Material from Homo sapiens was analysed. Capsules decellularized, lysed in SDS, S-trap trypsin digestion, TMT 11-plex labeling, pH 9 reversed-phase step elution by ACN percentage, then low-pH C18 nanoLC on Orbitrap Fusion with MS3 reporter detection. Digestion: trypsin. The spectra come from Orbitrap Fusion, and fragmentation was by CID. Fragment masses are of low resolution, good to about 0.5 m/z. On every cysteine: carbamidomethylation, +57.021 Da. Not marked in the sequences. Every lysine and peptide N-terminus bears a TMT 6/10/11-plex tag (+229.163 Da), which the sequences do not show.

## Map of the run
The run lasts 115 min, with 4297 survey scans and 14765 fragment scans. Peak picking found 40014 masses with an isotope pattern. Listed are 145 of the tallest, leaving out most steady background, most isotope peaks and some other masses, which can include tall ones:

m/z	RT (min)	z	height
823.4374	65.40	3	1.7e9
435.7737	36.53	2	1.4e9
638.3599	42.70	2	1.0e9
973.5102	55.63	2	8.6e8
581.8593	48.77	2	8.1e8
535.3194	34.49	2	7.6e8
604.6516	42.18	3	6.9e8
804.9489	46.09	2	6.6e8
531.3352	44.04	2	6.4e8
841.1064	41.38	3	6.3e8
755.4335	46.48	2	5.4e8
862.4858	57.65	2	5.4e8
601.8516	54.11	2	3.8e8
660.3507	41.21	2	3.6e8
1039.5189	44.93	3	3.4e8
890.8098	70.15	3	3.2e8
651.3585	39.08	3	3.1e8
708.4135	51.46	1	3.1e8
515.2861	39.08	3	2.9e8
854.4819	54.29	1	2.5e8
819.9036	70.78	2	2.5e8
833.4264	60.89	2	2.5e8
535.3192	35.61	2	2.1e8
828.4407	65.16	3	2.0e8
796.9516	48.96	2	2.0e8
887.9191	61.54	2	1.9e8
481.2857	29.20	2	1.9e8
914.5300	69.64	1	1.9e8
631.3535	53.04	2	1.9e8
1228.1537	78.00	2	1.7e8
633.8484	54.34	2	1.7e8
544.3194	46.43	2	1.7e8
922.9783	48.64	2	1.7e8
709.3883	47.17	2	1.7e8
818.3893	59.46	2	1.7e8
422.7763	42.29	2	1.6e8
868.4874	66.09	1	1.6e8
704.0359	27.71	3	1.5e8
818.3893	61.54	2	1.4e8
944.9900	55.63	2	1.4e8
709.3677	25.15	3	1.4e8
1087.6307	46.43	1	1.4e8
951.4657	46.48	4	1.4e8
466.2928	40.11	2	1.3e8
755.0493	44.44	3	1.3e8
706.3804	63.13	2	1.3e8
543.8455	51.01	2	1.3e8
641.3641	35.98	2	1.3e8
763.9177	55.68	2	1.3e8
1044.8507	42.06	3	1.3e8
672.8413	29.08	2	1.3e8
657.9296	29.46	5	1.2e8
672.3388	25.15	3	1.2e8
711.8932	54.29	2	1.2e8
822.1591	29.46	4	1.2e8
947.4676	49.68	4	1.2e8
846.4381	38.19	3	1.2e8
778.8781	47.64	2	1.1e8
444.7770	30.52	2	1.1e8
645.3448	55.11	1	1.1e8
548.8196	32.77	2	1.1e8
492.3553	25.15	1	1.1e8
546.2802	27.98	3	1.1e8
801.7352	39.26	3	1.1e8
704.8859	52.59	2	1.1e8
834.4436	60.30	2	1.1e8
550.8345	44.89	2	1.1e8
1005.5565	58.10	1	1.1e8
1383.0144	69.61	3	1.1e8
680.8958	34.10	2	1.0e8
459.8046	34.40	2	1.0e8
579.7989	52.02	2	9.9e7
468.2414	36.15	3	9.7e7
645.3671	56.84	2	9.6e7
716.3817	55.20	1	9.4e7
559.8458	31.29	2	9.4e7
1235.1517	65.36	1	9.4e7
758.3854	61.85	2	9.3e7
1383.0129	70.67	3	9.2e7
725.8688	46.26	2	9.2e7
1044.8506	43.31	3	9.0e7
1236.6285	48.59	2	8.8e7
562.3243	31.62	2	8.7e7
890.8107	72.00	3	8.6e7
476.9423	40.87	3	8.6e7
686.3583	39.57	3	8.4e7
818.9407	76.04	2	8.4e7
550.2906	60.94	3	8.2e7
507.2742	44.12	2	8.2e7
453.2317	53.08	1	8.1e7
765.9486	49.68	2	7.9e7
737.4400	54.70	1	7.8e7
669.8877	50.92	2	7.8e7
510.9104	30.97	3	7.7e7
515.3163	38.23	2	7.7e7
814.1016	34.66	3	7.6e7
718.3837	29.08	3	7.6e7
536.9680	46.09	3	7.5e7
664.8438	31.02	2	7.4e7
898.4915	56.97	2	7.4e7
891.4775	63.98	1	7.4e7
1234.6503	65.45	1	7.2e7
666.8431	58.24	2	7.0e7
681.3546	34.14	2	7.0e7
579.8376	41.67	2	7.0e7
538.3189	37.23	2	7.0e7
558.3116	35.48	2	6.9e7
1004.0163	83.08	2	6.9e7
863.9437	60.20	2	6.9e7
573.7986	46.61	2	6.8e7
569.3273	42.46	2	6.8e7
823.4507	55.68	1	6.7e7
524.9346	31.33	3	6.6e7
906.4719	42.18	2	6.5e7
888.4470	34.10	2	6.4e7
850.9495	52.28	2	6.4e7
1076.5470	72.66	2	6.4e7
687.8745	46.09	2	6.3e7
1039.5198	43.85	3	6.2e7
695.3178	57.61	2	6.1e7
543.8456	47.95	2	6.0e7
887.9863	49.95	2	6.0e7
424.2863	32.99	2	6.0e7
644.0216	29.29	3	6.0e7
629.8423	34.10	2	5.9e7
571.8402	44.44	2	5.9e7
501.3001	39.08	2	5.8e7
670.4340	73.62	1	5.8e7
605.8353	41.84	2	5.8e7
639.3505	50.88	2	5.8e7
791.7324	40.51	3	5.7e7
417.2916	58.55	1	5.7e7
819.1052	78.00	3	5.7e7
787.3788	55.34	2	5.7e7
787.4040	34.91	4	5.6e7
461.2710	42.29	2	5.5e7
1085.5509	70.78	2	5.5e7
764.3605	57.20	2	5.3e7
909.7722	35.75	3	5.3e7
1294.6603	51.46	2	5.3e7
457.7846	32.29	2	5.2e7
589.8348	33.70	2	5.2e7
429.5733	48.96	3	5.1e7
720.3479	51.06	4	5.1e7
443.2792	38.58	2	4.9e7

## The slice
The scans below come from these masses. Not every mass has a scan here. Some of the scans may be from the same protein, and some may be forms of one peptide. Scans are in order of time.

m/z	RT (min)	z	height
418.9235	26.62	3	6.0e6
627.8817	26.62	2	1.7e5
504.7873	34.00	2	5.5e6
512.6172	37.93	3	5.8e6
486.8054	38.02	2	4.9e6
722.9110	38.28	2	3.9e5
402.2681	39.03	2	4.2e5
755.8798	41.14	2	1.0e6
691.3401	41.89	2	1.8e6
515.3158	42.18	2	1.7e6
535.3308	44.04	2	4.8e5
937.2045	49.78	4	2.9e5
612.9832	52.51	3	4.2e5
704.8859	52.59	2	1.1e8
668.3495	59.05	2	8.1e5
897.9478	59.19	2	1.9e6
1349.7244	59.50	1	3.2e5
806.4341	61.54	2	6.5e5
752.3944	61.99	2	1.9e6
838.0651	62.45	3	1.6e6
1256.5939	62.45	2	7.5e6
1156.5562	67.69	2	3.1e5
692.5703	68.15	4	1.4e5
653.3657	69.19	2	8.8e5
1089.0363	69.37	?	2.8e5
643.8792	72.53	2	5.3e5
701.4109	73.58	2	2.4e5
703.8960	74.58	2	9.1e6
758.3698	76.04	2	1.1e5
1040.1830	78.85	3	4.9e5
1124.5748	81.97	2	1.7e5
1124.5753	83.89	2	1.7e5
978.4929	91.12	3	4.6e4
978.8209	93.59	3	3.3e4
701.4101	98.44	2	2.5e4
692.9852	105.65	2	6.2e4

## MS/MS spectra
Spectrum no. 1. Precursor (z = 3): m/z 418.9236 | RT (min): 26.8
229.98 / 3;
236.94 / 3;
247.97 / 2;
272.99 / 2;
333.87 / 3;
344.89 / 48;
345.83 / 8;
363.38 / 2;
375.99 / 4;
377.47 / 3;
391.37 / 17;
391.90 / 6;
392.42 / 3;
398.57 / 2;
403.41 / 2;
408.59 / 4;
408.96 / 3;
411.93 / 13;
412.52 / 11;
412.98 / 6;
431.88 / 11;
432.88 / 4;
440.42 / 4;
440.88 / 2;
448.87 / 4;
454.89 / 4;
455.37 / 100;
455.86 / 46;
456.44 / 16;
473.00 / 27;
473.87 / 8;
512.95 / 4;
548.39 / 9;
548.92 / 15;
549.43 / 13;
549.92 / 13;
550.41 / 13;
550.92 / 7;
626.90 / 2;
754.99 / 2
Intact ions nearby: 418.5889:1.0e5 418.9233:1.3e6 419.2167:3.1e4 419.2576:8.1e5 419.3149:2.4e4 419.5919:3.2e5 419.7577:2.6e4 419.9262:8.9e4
Fragment annotation:
375.99,y1
473.00,y2
411.93,y5++
455.37,y6++
344.89,b1
431.88,b2
391.37,b5++
432.88,b2 13C
473.87,y2 13C
Ranking:
- N(deam)SPPRPK, probability 95%
Protein: Galactose-3-O-sulfotransferase 3 (GAL3ST3, Q96A11)

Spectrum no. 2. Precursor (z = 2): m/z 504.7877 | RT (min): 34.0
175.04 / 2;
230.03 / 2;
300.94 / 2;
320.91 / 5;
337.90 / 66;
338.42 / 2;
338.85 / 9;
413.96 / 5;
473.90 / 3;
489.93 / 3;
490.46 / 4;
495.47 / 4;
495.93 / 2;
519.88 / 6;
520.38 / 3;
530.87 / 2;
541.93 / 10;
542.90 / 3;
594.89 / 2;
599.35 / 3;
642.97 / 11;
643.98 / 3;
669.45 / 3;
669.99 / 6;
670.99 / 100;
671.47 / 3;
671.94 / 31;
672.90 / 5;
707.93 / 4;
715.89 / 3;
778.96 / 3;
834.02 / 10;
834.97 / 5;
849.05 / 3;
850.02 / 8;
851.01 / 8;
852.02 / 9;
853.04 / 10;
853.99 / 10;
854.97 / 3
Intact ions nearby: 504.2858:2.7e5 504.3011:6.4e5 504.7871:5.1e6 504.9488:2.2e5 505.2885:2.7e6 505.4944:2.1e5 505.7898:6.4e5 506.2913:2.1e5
Fragment annotation: none made
Ranking: unknown

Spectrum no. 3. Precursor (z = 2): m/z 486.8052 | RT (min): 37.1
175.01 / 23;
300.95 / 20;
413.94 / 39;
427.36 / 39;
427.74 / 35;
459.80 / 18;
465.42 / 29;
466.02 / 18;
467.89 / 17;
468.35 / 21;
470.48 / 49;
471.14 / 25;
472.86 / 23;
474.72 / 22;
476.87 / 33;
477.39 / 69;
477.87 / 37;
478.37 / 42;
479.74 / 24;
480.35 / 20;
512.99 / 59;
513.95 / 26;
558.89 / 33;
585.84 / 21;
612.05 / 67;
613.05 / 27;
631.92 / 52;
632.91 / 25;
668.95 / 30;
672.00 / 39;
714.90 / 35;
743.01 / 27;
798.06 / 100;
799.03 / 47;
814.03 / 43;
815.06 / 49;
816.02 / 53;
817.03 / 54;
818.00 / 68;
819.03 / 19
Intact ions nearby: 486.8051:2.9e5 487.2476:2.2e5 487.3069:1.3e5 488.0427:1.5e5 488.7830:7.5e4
Fragment annotation:
459.80,y4
558.89,y5
672.00,y6
300.95,b1
413.94,b2
512.99,b3
612.05,b4
668.95,b5
798.06,b6
477.39,precursor-H2O++
513.95,b3 13C
613.05,b4 13C
799.03,b6 13C
Ranking:
- AIVVGER, probability 95%
Protein: Retinol-binding protein 3 (RBP3, P10745)

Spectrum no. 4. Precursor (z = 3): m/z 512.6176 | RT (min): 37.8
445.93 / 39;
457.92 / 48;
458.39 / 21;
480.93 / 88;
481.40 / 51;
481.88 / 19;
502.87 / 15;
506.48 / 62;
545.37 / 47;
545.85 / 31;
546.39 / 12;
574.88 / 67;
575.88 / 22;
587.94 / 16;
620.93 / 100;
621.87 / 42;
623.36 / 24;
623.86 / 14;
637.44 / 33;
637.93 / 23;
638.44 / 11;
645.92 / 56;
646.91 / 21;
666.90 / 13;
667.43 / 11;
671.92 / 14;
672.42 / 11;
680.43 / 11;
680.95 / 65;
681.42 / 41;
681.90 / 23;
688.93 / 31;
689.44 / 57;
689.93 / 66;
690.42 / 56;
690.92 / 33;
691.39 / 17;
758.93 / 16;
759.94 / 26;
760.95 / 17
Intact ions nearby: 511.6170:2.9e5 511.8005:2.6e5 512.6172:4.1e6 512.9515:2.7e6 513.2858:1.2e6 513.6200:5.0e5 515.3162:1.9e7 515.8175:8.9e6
Fragment annotation: none made
Ranking: no confident match

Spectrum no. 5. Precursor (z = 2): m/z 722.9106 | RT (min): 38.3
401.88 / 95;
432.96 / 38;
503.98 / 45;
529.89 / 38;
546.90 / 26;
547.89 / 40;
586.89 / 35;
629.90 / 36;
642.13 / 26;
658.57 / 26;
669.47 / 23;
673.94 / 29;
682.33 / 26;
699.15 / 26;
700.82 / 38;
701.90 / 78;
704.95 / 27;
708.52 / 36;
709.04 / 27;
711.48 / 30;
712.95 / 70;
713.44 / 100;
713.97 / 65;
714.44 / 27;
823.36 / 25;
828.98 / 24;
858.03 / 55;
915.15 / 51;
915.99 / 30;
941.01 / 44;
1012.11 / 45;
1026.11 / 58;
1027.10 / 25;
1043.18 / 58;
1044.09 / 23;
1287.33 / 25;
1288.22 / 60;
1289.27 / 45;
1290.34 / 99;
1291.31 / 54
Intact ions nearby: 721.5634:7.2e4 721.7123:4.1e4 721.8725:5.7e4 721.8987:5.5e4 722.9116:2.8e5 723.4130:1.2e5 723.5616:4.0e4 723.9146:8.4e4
Fragment annotation:
432.96,y2
503.98,y3
673.94,y5
858.03,y7
915.15,y8
1043.18,y9
401.88,b2
529.89,b3
586.89,b4
941.01,b8
1012.11,b9
713.44,precursor-H2O++
915.99,y8 13C
1044.09,y9 13C
Ranking:
- GDQGPSGLAGK, probability 95%
Protein: Collagen alpha-2(VIII) chain (COL8A2, P25067)

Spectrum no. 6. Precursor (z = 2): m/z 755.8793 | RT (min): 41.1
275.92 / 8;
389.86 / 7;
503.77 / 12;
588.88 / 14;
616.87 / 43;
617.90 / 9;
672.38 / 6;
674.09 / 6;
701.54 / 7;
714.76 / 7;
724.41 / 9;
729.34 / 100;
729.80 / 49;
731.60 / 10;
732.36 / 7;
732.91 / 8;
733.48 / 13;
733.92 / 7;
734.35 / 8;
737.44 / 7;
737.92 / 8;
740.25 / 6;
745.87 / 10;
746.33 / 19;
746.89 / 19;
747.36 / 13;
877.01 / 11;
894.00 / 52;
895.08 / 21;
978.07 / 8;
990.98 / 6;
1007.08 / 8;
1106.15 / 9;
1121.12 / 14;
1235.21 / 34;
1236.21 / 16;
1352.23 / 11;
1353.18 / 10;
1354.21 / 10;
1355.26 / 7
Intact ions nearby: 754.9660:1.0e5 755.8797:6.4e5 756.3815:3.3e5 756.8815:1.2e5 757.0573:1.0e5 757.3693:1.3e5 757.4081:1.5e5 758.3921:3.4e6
Fragment annotation:
275.92,y2
894.00,y8
1121.12,y10
389.86,b1
503.77,b2
616.87,b3
877.01,b5
978.07,b6
1106.15,b8
1235.21,b9
588.88,a3
617.90,b3 13C
895.08,y8 13C
1236.21,b9 13C
Ranking:
- CNLPYTGAETR, probability 99%
Protein: Lysyl oxidase homolog 3 (LOXL3, P58215)

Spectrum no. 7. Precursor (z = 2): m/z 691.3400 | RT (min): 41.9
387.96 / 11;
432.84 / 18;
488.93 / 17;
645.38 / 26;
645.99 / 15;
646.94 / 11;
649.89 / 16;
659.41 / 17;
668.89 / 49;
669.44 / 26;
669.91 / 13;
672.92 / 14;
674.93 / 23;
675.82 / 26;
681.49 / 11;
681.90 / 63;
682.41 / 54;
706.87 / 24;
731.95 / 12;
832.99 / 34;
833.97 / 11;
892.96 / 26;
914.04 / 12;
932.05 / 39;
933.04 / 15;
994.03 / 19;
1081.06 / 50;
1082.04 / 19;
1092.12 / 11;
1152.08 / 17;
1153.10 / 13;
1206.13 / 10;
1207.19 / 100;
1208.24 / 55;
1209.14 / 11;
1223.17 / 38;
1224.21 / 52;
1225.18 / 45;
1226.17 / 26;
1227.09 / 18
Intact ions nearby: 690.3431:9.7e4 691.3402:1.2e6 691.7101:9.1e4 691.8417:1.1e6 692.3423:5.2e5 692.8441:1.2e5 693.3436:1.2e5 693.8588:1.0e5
Fragment annotation:
649.89,y5
706.87,y6
892.96,y7
994.03,y8
1081.06,y9
387.96,b2
488.93,b3
674.93,b4
731.95,b5
832.99,b6
932.05,b7
1092.12,b8
1207.19,b9
432.84,y3-NH3
914.04,b7-H2O
681.90,precursor-H2O++
833.97,b6 13C
933.04,b7 13C
1082.04,y9 13C
1208.24,b9 13C
Ranking:
- ASTWGTVCDR, probability 99%
Protein: Lysyl oxidase homolog 3 (LOXL3, P58215)

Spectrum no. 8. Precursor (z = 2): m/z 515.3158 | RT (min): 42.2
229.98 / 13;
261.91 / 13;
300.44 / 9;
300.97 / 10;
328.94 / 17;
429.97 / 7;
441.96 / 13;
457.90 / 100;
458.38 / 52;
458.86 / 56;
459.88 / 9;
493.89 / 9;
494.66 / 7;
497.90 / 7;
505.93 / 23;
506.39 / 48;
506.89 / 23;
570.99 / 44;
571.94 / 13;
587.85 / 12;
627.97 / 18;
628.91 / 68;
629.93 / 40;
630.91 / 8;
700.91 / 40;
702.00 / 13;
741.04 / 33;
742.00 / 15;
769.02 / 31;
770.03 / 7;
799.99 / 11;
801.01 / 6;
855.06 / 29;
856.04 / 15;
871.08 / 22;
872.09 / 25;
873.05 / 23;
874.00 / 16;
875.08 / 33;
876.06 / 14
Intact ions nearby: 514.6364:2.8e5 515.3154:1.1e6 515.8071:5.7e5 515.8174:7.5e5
Fragment annotation:
458.86,y4
229.98,y4++
587.85,y5
700.91,y6
328.94,b1
441.96,b2
570.99,b3
627.97,b4
741.04,b5
855.06,b6
300.97,a1
505.93,precursor-H2O++
459.88,y4 13C
571.94,b3 13C
702.00,y6 13C
742.00,b5 13C
856.04,b6 13C
Ranking:
- VIEGINR, probability 95%
Protein: Suprabasin (SBSN, Q6UWP8)

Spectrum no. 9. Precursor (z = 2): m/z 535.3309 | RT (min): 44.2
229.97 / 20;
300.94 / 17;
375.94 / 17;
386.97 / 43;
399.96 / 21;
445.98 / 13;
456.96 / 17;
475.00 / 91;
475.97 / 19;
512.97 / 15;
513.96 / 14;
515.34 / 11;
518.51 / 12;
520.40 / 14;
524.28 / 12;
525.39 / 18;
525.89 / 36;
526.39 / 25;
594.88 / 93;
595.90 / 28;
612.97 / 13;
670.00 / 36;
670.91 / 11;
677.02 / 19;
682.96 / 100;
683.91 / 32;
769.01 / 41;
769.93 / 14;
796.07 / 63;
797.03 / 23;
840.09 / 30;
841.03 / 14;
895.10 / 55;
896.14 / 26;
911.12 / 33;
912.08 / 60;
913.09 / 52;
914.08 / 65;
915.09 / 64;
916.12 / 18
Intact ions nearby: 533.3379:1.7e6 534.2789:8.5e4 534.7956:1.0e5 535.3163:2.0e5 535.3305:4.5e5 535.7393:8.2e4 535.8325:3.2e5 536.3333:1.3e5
Fragment annotation:
386.97,y3
612.97,y5
670.00,y6
769.01,y7
300.94,b1
399.96,b2
456.96,b3
682.96,b5
796.07,b6
895.10,b7
525.89,precursor-H2O++
670.91,y6 13C
683.91,b5 13C
769.93,y7 13C
797.03,b6 13C
896.14,b7 13C
Ranking:
- AVGPQ(deam)LVR, probability 90%
Protein: Retinol-binding protein 3 (RBP3, P10745)

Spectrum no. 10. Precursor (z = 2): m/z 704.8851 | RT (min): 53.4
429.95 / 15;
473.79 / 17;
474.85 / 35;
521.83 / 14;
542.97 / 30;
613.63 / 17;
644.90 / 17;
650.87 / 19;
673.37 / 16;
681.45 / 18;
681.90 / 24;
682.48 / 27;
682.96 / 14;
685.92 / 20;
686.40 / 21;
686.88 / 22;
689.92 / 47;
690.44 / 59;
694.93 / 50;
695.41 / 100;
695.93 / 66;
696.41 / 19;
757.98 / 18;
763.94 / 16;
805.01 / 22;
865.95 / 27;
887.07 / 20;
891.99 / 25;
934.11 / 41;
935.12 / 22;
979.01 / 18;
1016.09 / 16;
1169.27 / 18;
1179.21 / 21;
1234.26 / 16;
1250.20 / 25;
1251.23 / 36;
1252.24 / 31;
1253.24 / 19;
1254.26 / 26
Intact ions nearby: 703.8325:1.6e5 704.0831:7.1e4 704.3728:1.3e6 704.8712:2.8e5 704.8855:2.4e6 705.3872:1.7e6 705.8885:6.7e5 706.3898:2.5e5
Fragment annotation:
644.90,y6
757.98,y7
887.07,y8
1016.09,y9
521.83,b2
650.87,b3
763.94,b4
891.99,b5
1234.26,b9
695.41,precursor-H2O++
Ranking:
- YEELQITAGR, probability 60%
- another sequence or form, probability 40%
Protein: Keratin, type II cytoskeletal 1 (KRT1, P04264) (or a close relative), a common contaminant, if the peptide is right

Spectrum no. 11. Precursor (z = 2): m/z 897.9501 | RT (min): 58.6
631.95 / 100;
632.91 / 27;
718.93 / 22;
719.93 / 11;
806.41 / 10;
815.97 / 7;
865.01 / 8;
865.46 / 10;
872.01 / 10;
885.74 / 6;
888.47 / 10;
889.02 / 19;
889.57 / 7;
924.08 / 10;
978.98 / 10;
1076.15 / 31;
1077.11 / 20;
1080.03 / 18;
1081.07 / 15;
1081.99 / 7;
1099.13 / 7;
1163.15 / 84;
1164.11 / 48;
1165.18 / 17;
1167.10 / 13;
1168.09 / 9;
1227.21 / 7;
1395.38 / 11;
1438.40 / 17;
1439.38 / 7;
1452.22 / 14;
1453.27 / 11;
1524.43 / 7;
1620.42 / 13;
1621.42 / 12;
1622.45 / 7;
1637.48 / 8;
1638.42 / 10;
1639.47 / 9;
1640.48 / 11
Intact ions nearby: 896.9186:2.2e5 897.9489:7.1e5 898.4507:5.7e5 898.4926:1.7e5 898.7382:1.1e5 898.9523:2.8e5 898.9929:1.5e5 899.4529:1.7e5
Fragment annotation:
978.98,y8
1076.15,y9
1163.15,y10
1452.22,y13
631.95,b4
718.93,b5
815.97,b6
1099.13,b9
1227.21,b10
1620.42,b13
865.01,y7-NH3
888.47,precursor-H2O++
632.91,b4 13C
719.93,b5 13C
1077.11,y9 13C
1164.11,y10 13C
1453.27,y13 13C
1621.42,b13 13C
Ranking:
- ISSDSPPSVQFMN(deam)R, probability 85%
- ISSDSPPSVQ(deam)FMNR, probability 5%
The peaks do not settle the modification site.
Protein: C-X-C motif chemokine 16 (CXCL16, Q9H2A7)

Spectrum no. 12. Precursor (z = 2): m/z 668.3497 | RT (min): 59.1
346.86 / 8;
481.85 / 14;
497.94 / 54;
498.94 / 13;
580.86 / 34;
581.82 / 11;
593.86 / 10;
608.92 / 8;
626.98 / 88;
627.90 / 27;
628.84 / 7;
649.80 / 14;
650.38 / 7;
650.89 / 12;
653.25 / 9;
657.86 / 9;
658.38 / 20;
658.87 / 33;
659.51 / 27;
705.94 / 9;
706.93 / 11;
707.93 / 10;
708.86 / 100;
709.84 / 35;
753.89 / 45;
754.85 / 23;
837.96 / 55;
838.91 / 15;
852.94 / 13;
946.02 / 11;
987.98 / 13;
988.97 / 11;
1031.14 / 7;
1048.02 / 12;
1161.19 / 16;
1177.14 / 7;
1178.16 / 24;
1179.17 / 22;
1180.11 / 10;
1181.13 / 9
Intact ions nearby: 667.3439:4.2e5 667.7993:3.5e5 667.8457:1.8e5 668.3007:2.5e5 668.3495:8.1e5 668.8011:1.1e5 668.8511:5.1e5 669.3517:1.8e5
Fragment annotation:
497.94,y4
626.98,y5
946.02,y8
593.86,b3
708.86,b4
837.96,b5
1048.02,b7
1161.19,b8
1031.14,b7-NH3
658.87,precursor-H2O++
498.94,y4 13C
627.90,y5 13C
709.84,b4 13C
838.91,b5 13C
Ranking:
- CFGDEPLLR, probability 98%
Protein: Galactose-3-O-sulfotransferase 3 (GAL3ST3, Q96A11)

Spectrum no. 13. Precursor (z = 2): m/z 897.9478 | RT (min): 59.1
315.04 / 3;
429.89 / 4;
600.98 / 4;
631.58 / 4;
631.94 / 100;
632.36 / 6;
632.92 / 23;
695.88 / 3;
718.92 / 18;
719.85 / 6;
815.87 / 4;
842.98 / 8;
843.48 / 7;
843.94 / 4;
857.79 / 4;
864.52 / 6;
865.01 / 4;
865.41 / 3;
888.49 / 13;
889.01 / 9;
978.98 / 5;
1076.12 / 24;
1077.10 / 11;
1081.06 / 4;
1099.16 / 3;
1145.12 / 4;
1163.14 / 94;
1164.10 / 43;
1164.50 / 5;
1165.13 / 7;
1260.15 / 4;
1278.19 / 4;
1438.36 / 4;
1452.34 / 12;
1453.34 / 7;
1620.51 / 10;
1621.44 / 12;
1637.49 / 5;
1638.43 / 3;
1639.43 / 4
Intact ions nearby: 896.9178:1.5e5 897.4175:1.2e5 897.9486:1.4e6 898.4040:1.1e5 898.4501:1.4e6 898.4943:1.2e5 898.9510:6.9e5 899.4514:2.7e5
Same precursor as scan 11. The peaks in common include scan 11's b4, b5, b9, b13, y8, y9, y10 and y13.
Fragment annotation:
695.88,y5
978.98,y8
1076.12,y9
1163.14,y10
1278.19,y11
1452.34,y13
429.89,b2
631.94,b4
718.92,b5
1099.16,b9
1620.51,b13
865.01,y7-NH3
1145.12,y10-H2O
1260.15,y11-H2O
315.04,a1
888.49,precursor-H2O++
719.85,b5 13C
1077.10,y9 13C
1164.10,y10 13C
1453.34,y13 13C
1621.44,b13 13C
Ranking:
- ISSDSPPSVQFMN(deam)R, probability 70%
- ISSDSPPSVQ(deam)FMNR, probability 25%
The peaks do not settle the modification site.
Protein: C-X-C motif chemokine 16 (CXCL16, Q9H2A7)

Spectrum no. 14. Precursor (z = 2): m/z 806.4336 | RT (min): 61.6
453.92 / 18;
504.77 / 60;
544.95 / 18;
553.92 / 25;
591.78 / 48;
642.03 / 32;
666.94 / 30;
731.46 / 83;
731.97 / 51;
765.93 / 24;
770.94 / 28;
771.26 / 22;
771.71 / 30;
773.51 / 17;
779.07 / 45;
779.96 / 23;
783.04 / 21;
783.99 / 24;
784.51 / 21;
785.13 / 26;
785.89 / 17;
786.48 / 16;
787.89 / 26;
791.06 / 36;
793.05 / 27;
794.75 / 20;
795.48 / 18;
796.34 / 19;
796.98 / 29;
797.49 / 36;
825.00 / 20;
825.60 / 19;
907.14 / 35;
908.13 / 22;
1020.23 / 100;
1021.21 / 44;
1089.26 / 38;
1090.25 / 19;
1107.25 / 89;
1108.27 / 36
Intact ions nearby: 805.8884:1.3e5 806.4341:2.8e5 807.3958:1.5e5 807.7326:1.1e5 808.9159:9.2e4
Fragment annotation:
504.77,y4
591.78,y5
642.03,b4
779.07,b5
907.14,b6
453.92,b6++
1020.23,b7
1107.25,b8
553.92,b8++
1089.26,b8-H2O
796.98,precursor-H2O++
779.96,b5 13C
908.13,b6 13C
1021.21,b7 13C
1108.27,b8 13C
Ranking:
- VITVHQISPEEM, probability 90%
Protein: Beta-1,3-galactosyltransferase 1 (B3GALT1, Q9Y5Z6)

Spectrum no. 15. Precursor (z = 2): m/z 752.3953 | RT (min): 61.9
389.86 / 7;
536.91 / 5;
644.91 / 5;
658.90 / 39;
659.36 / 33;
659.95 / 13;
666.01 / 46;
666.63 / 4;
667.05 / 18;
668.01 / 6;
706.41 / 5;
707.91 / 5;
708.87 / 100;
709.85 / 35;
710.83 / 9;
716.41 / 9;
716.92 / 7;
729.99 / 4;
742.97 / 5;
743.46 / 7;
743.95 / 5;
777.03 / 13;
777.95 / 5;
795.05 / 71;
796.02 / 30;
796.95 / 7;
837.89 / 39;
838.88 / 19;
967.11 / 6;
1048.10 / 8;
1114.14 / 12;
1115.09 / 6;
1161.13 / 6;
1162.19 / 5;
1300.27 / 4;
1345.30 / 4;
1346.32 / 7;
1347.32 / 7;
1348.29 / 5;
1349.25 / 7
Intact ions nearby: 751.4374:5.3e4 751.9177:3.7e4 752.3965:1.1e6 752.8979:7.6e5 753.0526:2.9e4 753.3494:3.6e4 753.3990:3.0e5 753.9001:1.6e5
Against scan 12, this peptide measures about 168.09 Da heavier. Recurring here: scan 12's b4, b5, b7 and b8. Shifted by that mass: scan 12's y4 to 666.01 (y6 here), y5 to 795.05 (y7 here), y8 to 1114.14 (y10 here).
Fragment annotation:
666.01,y6
795.05,y7
967.11,y9
1114.14,y10
389.86,b1
536.91,b2
708.87,b4
837.89,b5
1048.10,b7
1161.13,b8
658.90,b9++
777.03,y7-H2O
1300.27,b9-NH3
742.97,precursor-H2O++
709.85,b4 13C
777.95,y7-H2O 13C
796.02,y7 13C
838.88,b5 13C
1115.09,y10 13C
1162.19,b8 13C
Ranking:
- CFGDEPLLRPA, probability 99%
Protein: Galactose-3-O-sulfotransferase 3 (GAL3ST3, Q96A11)

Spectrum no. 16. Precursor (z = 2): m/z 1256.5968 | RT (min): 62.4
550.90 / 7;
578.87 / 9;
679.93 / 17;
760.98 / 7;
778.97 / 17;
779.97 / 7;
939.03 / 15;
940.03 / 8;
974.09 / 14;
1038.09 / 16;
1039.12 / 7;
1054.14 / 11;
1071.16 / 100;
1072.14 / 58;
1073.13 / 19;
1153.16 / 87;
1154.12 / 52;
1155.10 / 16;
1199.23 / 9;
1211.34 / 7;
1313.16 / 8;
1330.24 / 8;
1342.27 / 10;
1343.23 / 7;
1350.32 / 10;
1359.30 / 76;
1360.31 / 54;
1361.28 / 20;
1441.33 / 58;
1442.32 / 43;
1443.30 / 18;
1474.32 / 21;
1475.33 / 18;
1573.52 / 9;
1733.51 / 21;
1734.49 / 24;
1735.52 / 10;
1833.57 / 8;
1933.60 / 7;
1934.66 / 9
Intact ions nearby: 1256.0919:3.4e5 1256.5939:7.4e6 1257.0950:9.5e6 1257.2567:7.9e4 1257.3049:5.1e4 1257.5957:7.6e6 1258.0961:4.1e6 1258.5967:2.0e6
Fragment annotation:
974.09,y9
1071.16,y10
1199.23,y11
1359.30,y12
1474.32,y13
1573.52,y14
1733.51,y15
578.87,b3
679.93,b4
778.97,b5
939.03,b6
1038.09,b7
1153.16,b8
1313.16,b9
1441.33,b10
1054.14,y10-NH3
1342.27,y12-NH3
760.98,b5-H2O
550.90,a3
779.97,b5 13C
940.03,b6 13C
1039.12,b7 13C
1072.14,y10 13C
1154.12,b8 13C
1343.23,y12-NH3 13C
1360.31,y12 13C
1442.32,b10 13C
1475.33,y13 13C
1734.49,y15 13C
Ranking:
- EGYTVCVDCQPPAMNSVSLR, probability 90%
Protein: Somatomedin-B and thrombospondin type-1 domain-containing protein (SBSPON, Q8IVN8)

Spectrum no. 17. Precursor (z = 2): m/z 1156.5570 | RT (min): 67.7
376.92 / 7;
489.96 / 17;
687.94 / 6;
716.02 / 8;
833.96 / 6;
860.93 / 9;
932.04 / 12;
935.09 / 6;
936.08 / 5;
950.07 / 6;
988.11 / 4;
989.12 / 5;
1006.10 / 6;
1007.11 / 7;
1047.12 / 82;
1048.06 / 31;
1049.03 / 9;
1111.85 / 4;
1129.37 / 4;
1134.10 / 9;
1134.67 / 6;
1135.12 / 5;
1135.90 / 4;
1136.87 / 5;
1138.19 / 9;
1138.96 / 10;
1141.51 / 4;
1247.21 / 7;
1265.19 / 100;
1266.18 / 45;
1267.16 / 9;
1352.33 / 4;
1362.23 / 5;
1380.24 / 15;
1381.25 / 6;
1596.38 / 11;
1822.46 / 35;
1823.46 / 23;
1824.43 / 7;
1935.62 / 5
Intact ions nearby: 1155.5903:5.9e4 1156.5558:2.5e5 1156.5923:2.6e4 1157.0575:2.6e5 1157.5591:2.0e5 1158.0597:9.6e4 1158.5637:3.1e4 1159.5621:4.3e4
Fragment annotation:
860.93,y8
1265.19,y12
1380.24,y13
1596.38,y15
1822.46,y17
376.92,b1
489.96,b2
716.02,b4
932.04,b6
1047.12,b7
1352.33,b10
1247.21,y12-H2O
1362.23,y13-H2O
687.94,a4
1048.06,b7 13C
1266.18,y12 13C
1381.25,y13 13C
1823.46,y17 13C
Ranking:
- FLPESEN(deam)GFTVSCGTPSPR, probability 70%
- another sequence or form, probability 30%
Protein: Signal peptide, CUB and EGF-like domain-containing protein 3 (SCUBE3, Q8IX30), if the peptide is right

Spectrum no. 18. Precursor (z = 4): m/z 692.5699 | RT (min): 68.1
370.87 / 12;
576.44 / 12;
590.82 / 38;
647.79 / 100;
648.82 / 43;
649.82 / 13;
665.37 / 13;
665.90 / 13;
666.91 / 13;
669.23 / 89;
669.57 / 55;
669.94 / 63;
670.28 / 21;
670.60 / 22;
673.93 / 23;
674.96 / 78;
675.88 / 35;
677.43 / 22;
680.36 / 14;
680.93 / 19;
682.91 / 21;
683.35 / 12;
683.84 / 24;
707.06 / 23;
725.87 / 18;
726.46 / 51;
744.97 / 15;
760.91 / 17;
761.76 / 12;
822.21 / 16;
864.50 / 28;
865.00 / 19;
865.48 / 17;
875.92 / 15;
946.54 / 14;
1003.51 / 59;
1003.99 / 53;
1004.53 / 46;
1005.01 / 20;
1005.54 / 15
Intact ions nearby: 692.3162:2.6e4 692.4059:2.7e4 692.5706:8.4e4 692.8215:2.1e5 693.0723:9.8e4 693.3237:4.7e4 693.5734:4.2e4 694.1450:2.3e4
Fragment annotation: none made
Ranking: unknown

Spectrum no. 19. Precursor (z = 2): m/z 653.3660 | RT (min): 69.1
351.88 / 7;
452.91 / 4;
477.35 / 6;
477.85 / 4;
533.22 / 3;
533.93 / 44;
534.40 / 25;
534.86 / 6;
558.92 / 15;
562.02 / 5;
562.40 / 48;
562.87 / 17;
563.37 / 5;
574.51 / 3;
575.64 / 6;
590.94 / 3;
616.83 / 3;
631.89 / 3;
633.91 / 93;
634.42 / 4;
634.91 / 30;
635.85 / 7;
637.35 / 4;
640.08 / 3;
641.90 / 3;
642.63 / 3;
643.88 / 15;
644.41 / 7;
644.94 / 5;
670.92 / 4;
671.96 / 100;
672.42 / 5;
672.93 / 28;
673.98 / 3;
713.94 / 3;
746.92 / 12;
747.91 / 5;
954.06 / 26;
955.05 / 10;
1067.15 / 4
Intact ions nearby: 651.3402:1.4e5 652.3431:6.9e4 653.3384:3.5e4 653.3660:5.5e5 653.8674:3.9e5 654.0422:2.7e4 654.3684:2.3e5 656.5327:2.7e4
Fragment annotation:
351.88,y3
633.91,y6
746.92,y7
558.92,b3
671.96,b4
954.06,b7
1067.15,b8
616.83,y6-NH3
747.91,y7 13C
955.05,b7 13C
Ranking:
- TEVLPGQLGY, probability 50%
- another sequence or form, probability 50%
Protein: Retinol-binding protein 3 (RBP3, P10745), if the peptide is right

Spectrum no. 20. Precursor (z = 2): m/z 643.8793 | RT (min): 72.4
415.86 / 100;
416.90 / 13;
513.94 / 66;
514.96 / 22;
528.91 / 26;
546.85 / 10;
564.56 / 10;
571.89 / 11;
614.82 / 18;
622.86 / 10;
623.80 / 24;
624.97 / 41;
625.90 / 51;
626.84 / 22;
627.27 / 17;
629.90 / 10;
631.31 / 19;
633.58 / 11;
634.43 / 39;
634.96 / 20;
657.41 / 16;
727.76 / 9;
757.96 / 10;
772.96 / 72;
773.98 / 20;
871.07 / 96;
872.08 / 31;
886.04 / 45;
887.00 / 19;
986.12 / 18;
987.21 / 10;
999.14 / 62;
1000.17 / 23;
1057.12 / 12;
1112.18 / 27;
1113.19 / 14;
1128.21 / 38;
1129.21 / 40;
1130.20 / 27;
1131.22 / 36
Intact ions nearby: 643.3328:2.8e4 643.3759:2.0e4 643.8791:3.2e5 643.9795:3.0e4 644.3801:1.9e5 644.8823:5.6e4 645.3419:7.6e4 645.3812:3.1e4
Fragment annotation: none made
Ranking: unknown

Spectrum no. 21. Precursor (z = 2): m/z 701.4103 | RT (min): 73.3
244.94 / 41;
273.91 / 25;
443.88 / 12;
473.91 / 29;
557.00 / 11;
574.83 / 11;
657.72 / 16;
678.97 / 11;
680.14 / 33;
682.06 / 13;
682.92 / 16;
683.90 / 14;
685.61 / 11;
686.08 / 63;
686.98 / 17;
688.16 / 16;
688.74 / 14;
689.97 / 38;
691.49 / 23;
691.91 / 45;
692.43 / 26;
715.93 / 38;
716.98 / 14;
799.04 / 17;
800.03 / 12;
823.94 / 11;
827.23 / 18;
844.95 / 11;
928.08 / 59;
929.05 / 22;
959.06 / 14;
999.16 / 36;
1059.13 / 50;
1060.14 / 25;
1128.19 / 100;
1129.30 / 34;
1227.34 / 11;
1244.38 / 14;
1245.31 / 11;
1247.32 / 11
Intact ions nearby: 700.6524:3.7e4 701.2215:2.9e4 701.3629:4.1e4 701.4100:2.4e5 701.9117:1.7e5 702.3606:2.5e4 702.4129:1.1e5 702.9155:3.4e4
Fragment annotation:
273.91,y2
473.91,y4
715.93,y6
844.95,y7
1059.13,y9
443.88,b2
557.00,b3
686.08,b4
799.04,b5
928.08,b6
999.16,b7
1128.19,b8
1227.34,b9
691.91,precursor-H2O++
686.98,b4 13C
716.98,y6 13C
929.05,b6 13C
1060.14,y9 13C
1129.30,b8 13C
Ranking:
- LTLELEAEVR, probability 99%
Protein: Signal peptide, CUB and EGF-like domain-containing protein 3 (SCUBE3, Q8IX30)

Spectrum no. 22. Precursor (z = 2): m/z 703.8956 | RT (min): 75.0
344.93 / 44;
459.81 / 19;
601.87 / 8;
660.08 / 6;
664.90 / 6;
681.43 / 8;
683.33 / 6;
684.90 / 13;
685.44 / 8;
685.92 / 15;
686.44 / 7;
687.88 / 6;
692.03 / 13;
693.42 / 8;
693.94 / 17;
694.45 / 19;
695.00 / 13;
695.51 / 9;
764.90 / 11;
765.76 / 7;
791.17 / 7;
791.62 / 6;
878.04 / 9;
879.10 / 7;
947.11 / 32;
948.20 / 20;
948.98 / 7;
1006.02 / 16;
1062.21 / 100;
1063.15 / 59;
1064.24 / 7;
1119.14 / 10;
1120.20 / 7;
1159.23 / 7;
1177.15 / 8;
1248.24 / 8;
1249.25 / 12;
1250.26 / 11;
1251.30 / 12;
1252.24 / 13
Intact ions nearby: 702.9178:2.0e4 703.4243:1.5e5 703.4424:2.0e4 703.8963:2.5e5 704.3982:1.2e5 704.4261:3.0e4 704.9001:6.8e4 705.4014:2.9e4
Fragment annotation:
947.11,y9
1062.21,y10
344.93,b1
459.81,b2
601.87,b4
764.90,b5
878.04,b6
1006.02,b8
1119.14,b9
694.45,precursor-H2O++
765.76,b5 13C
948.20,y9 13C
1063.15,y10 13C
1120.20,b9 13C
Ranking:
- DDAAYLAGLIR, probability 95%
Protein: Galactose-3-O-sulfotransferase 3 (GAL3ST3, Q96A11)

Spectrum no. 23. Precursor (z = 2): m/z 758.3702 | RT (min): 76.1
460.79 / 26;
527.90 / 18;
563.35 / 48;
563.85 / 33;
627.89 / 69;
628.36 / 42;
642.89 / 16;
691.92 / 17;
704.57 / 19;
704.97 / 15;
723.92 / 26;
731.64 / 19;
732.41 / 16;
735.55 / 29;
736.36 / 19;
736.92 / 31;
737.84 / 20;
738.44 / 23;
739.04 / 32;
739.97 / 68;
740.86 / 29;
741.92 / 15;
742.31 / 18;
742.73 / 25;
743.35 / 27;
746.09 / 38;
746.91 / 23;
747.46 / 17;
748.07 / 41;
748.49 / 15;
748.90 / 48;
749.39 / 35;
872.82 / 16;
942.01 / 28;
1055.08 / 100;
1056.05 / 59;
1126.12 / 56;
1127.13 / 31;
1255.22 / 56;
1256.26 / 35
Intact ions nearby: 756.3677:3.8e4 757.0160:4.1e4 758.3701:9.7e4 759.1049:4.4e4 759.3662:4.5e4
Fragment annotation:
460.79,y4
736.92,y6
942.01,b5
1055.08,b6
1126.12,b7
1255.22,b8
748.90,precursor-H2O++
1056.05,b6 13C
1127.13,b7 13C
1256.26,b8 13C
Ranking:
- FIECYIAEQN, probability 95%
Protein: Transketolase (TKT, P29401)

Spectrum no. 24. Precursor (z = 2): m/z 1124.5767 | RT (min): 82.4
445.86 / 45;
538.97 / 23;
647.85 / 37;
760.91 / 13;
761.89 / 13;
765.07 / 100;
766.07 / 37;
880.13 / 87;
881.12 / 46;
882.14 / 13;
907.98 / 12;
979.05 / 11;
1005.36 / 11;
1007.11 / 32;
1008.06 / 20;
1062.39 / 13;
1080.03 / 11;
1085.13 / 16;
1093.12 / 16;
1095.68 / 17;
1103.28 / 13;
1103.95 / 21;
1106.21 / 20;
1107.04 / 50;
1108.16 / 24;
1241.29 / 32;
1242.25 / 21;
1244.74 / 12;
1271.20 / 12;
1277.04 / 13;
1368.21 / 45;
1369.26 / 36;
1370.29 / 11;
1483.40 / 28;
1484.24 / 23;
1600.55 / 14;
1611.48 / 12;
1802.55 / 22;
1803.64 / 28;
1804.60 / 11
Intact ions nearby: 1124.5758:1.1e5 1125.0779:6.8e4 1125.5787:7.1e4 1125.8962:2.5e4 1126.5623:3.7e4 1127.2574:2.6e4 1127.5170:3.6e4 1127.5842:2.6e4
Fragment annotation:
538.97,y2
765.07,y4
880.13,y5
1241.29,y8
1600.55,y11
1802.55,y13
445.86,b2
647.85,b4
760.91,b5
907.98,b6
1007.11,b7
1368.21,b10
1483.40,b11
766.07,y4 13C
881.12,y5 13C
1008.06,b7 13C
1242.25,y8 13C
1369.26,b10 13C
1484.24,b11 13C
1803.64,y13 13C
Ranking:
- TDSDIFVN(deam)MDN(deam)LIYK, probability 80%
- another sequence or form, probability 20%
Protein: Beta-1,3-galactosyltransferase 1 (B3GALT1, Q9Y5Z6), if the peptide is right

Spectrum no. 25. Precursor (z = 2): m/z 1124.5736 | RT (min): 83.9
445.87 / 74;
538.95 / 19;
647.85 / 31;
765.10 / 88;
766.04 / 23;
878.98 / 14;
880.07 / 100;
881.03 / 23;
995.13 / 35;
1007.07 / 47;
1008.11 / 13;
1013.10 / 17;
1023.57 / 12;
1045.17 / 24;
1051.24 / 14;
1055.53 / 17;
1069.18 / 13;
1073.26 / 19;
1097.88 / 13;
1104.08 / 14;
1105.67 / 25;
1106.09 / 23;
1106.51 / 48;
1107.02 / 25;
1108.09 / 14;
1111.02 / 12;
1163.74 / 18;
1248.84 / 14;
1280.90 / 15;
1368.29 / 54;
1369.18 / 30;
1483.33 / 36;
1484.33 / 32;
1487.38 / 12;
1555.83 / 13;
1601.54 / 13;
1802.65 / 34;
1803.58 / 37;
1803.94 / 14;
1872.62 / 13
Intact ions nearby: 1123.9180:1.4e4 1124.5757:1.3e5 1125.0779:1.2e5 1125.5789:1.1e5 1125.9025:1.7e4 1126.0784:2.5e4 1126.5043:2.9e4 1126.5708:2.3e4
Fragment annotation:
538.95,y2
765.10,y4
880.07,y5
995.13,y6
1487.38,y10
1802.65,y13
445.87,b2
647.85,b4
1007.07,b7
1368.29,b10
1483.33,b11
1872.62,b14
1104.08,b8-H2O
766.04,y4 13C
881.03,y5 13C
1008.11,b7 13C
1369.18,b10 13C
1484.33,b11 13C
1803.58,y13 13C
Ranking:
- TDSDIFVN(deam)MDN(deam)LIYK, probability 70%
- another sequence or form, probability 30%
Protein: Beta-1,3-galactosyltransferase 1 (B3GALT1, Q9Y5Z6), if the peptide is right

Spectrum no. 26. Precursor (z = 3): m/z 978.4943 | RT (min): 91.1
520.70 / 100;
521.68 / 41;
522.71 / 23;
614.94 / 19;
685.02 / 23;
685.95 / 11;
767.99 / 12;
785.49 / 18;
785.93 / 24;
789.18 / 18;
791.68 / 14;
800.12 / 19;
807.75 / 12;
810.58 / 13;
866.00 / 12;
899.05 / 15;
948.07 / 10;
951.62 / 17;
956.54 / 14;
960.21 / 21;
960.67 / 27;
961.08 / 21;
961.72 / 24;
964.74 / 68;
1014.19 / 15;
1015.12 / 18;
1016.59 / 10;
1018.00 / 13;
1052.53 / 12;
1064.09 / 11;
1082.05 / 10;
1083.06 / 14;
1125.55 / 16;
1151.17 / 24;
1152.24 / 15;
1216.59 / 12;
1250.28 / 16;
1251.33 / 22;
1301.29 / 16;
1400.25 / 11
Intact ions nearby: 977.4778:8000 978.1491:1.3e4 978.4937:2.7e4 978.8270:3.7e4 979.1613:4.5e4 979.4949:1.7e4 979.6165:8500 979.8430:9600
Fragment annotation:
685.02,y7
800.12,y8
899.05,y9
1014.19,y10
1151.17,y11
1250.28,y12
767.99,y15++
866.00,b5
1082.05,b7
785.49,b12++
960.67,b15++
1018.00,b16++
1064.09,b7-H2O
685.95,y7 13C
1152.24,y11 13C
Ranking:
- EAFCESEFAVNGIVHDVDVLGAGIR, probability 90%
Protein: UPF0450 protein C17orf58 (C17orf58, Q2M2W7)

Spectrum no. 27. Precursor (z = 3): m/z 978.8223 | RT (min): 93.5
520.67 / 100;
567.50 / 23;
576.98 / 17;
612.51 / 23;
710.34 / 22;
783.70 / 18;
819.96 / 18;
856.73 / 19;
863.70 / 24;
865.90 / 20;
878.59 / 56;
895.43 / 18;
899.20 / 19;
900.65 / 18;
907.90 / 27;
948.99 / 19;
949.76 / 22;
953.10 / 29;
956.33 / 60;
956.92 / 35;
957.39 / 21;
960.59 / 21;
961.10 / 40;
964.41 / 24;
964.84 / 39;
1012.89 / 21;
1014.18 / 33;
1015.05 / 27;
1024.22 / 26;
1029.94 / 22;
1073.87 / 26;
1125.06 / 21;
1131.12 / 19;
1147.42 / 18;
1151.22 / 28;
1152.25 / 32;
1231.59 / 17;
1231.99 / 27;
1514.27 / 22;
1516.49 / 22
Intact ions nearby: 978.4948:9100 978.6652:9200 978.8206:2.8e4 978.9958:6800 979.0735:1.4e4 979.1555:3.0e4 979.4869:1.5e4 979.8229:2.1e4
Fragment annotation:
899.20,y9
1014.18,y10
1151.22,y11
576.98,b3
865.90,b5
953.10,b6
1514.27,b11
961.10,b15++
1125.06,b18++
1231.59,b20++
1015.05,y10 13C
Ranking:
- EAFCESEFAVN(deam)GIVHDVDVLGAGIR, probability 30%
- another sequence or form, probability 70%
Protein: UPF0450 protein C17orf58 (C17orf58, Q2M2W7), if the peptide is right

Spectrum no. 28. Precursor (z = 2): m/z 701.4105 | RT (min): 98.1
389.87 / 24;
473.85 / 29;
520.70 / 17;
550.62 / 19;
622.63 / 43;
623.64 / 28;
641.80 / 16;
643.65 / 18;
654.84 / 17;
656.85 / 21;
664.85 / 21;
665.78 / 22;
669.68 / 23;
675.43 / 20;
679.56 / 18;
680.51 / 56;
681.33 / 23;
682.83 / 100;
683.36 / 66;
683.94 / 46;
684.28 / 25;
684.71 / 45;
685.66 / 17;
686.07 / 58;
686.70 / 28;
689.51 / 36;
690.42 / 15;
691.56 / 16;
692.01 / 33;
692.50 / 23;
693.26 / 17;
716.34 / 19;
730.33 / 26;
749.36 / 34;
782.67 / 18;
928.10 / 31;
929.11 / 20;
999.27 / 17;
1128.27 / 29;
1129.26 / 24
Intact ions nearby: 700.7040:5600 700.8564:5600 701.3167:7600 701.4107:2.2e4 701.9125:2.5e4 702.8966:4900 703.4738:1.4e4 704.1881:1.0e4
The same precursor as scan 21, but 25 min later. Shared peaks include scan 21's b4, b6, b7, b8 and y4.
Fragment annotation:
473.85,y4
686.07,b4
928.10,b6
999.27,b7
1128.27,b8
692.01,precursor-H2O++
929.11,b6 13C
1129.26,b8 13C
Ranking:
- LTLELEAEVR, probability 85%
- another sequence or form, probability 15%
Protein: Signal peptide, CUB and EGF-like domain-containing protein 3 (SCUBE3, Q8IX30)

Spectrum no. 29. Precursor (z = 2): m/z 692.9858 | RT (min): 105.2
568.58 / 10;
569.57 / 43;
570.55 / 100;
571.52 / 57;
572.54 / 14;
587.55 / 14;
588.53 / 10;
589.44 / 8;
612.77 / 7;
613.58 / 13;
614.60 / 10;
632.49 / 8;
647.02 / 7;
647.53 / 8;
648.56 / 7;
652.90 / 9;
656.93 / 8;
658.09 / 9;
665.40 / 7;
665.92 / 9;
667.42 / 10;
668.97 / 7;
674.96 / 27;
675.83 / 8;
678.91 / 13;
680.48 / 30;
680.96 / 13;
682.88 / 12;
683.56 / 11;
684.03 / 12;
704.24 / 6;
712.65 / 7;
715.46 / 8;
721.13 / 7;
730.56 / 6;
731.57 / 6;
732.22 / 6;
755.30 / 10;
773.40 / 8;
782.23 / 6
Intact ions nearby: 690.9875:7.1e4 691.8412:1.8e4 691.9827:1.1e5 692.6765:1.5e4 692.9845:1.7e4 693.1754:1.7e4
Fragment annotation: none made
Ranking: not identified

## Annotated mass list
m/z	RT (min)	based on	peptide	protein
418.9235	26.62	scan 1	N(deam)SPPRPK	GAL3ST3
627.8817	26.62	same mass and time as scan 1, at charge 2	N(deam)SPPRPK	GAL3ST3
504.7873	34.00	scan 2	no label	-
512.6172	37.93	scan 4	no label	-
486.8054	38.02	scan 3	AIVVGER	RBP3
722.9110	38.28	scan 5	GDQGPSGLAGK	COL8A2
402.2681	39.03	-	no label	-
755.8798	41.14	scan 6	CNLPYTGAETR	LOXL3
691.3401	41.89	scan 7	ASTWGTVCDR	LOXL3
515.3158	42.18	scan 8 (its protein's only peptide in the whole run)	VIEGINR	SBSN (rests on one peptide)
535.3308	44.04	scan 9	AVGPQ(deam)LVR	RBP3
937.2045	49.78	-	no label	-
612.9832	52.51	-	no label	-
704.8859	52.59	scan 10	YEELQITAGR (uncertain)	KRT1 (or a close relative), a contaminant, if the peptide is right
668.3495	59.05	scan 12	CFGDEPLLR	GAL3ST3
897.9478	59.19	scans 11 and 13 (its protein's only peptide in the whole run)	ISSDSPPSVQFMN(deam)R (site uncertain)	CXCL16 (rests on one peptide)
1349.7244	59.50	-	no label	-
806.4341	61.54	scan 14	VITVHQISPEEM	B3GALT1
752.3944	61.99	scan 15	CFGDEPLLRPA	GAL3ST3
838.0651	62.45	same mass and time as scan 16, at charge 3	EGYTVCVDCQPPAMNSVSLR	SBSPON
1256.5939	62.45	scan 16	EGYTVCVDCQPPAMNSVSLR	SBSPON
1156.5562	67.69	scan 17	FLPESEN(deam)GFTVSCGTPSPR (uncertain)	SCUBE3, if the peptide is right
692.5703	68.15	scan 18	no label	-
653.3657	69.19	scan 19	TEVLPGQLGY (uncertain)	RBP3, if the peptide is right
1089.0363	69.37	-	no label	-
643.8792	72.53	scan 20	no label	-
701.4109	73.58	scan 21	LTLELEAEVR	SCUBE3
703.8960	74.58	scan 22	DDAAYLAGLIR	GAL3ST3
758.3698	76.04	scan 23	FIECYIAEQN	TKT
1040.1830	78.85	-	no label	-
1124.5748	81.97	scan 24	TDSDIFVN(deam)MDN(deam)LIYK (uncertain)	B3GALT1, if the peptide is right
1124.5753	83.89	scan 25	TDSDIFVN(deam)MDN(deam)LIYK (uncertain)	B3GALT1, if the peptide is right
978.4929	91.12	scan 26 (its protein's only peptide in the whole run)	EAFCESEFAVNGIVHDVDVLGAGIR	C17orf58 (rests on one peptide)
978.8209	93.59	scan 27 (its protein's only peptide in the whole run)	EAFCESEFAVN(deam)GIVHDVDVLGAGIR (only a guess)	C17orf58, if the peptide is right (rests on one peptide)
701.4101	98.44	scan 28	LTLELEAEVR	SCUBE3
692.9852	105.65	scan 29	no label	-

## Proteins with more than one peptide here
- Scans 1, 12, 15 and 22: 4 peptides of Galactose-3-O-sulfotransferase 3 (GAL3ST3, Q96A11). These scans cover residues 56-62, 219-229 and 335-345 of its 431 residues.
- Scans 3 and 9: 2 peptides of Retinol-binding protein 3 (RBP3, P10745). These scans cover residues 252-258 and 759-766 of its 1247 residues. Scan 19 may belong here too.
- Scans 6 and 7: 2 peptides of Lysyl oxidase homolog 3 (LOXL3, P58215). These scans cover residues 325-334 and 406-416 of its 753 residues.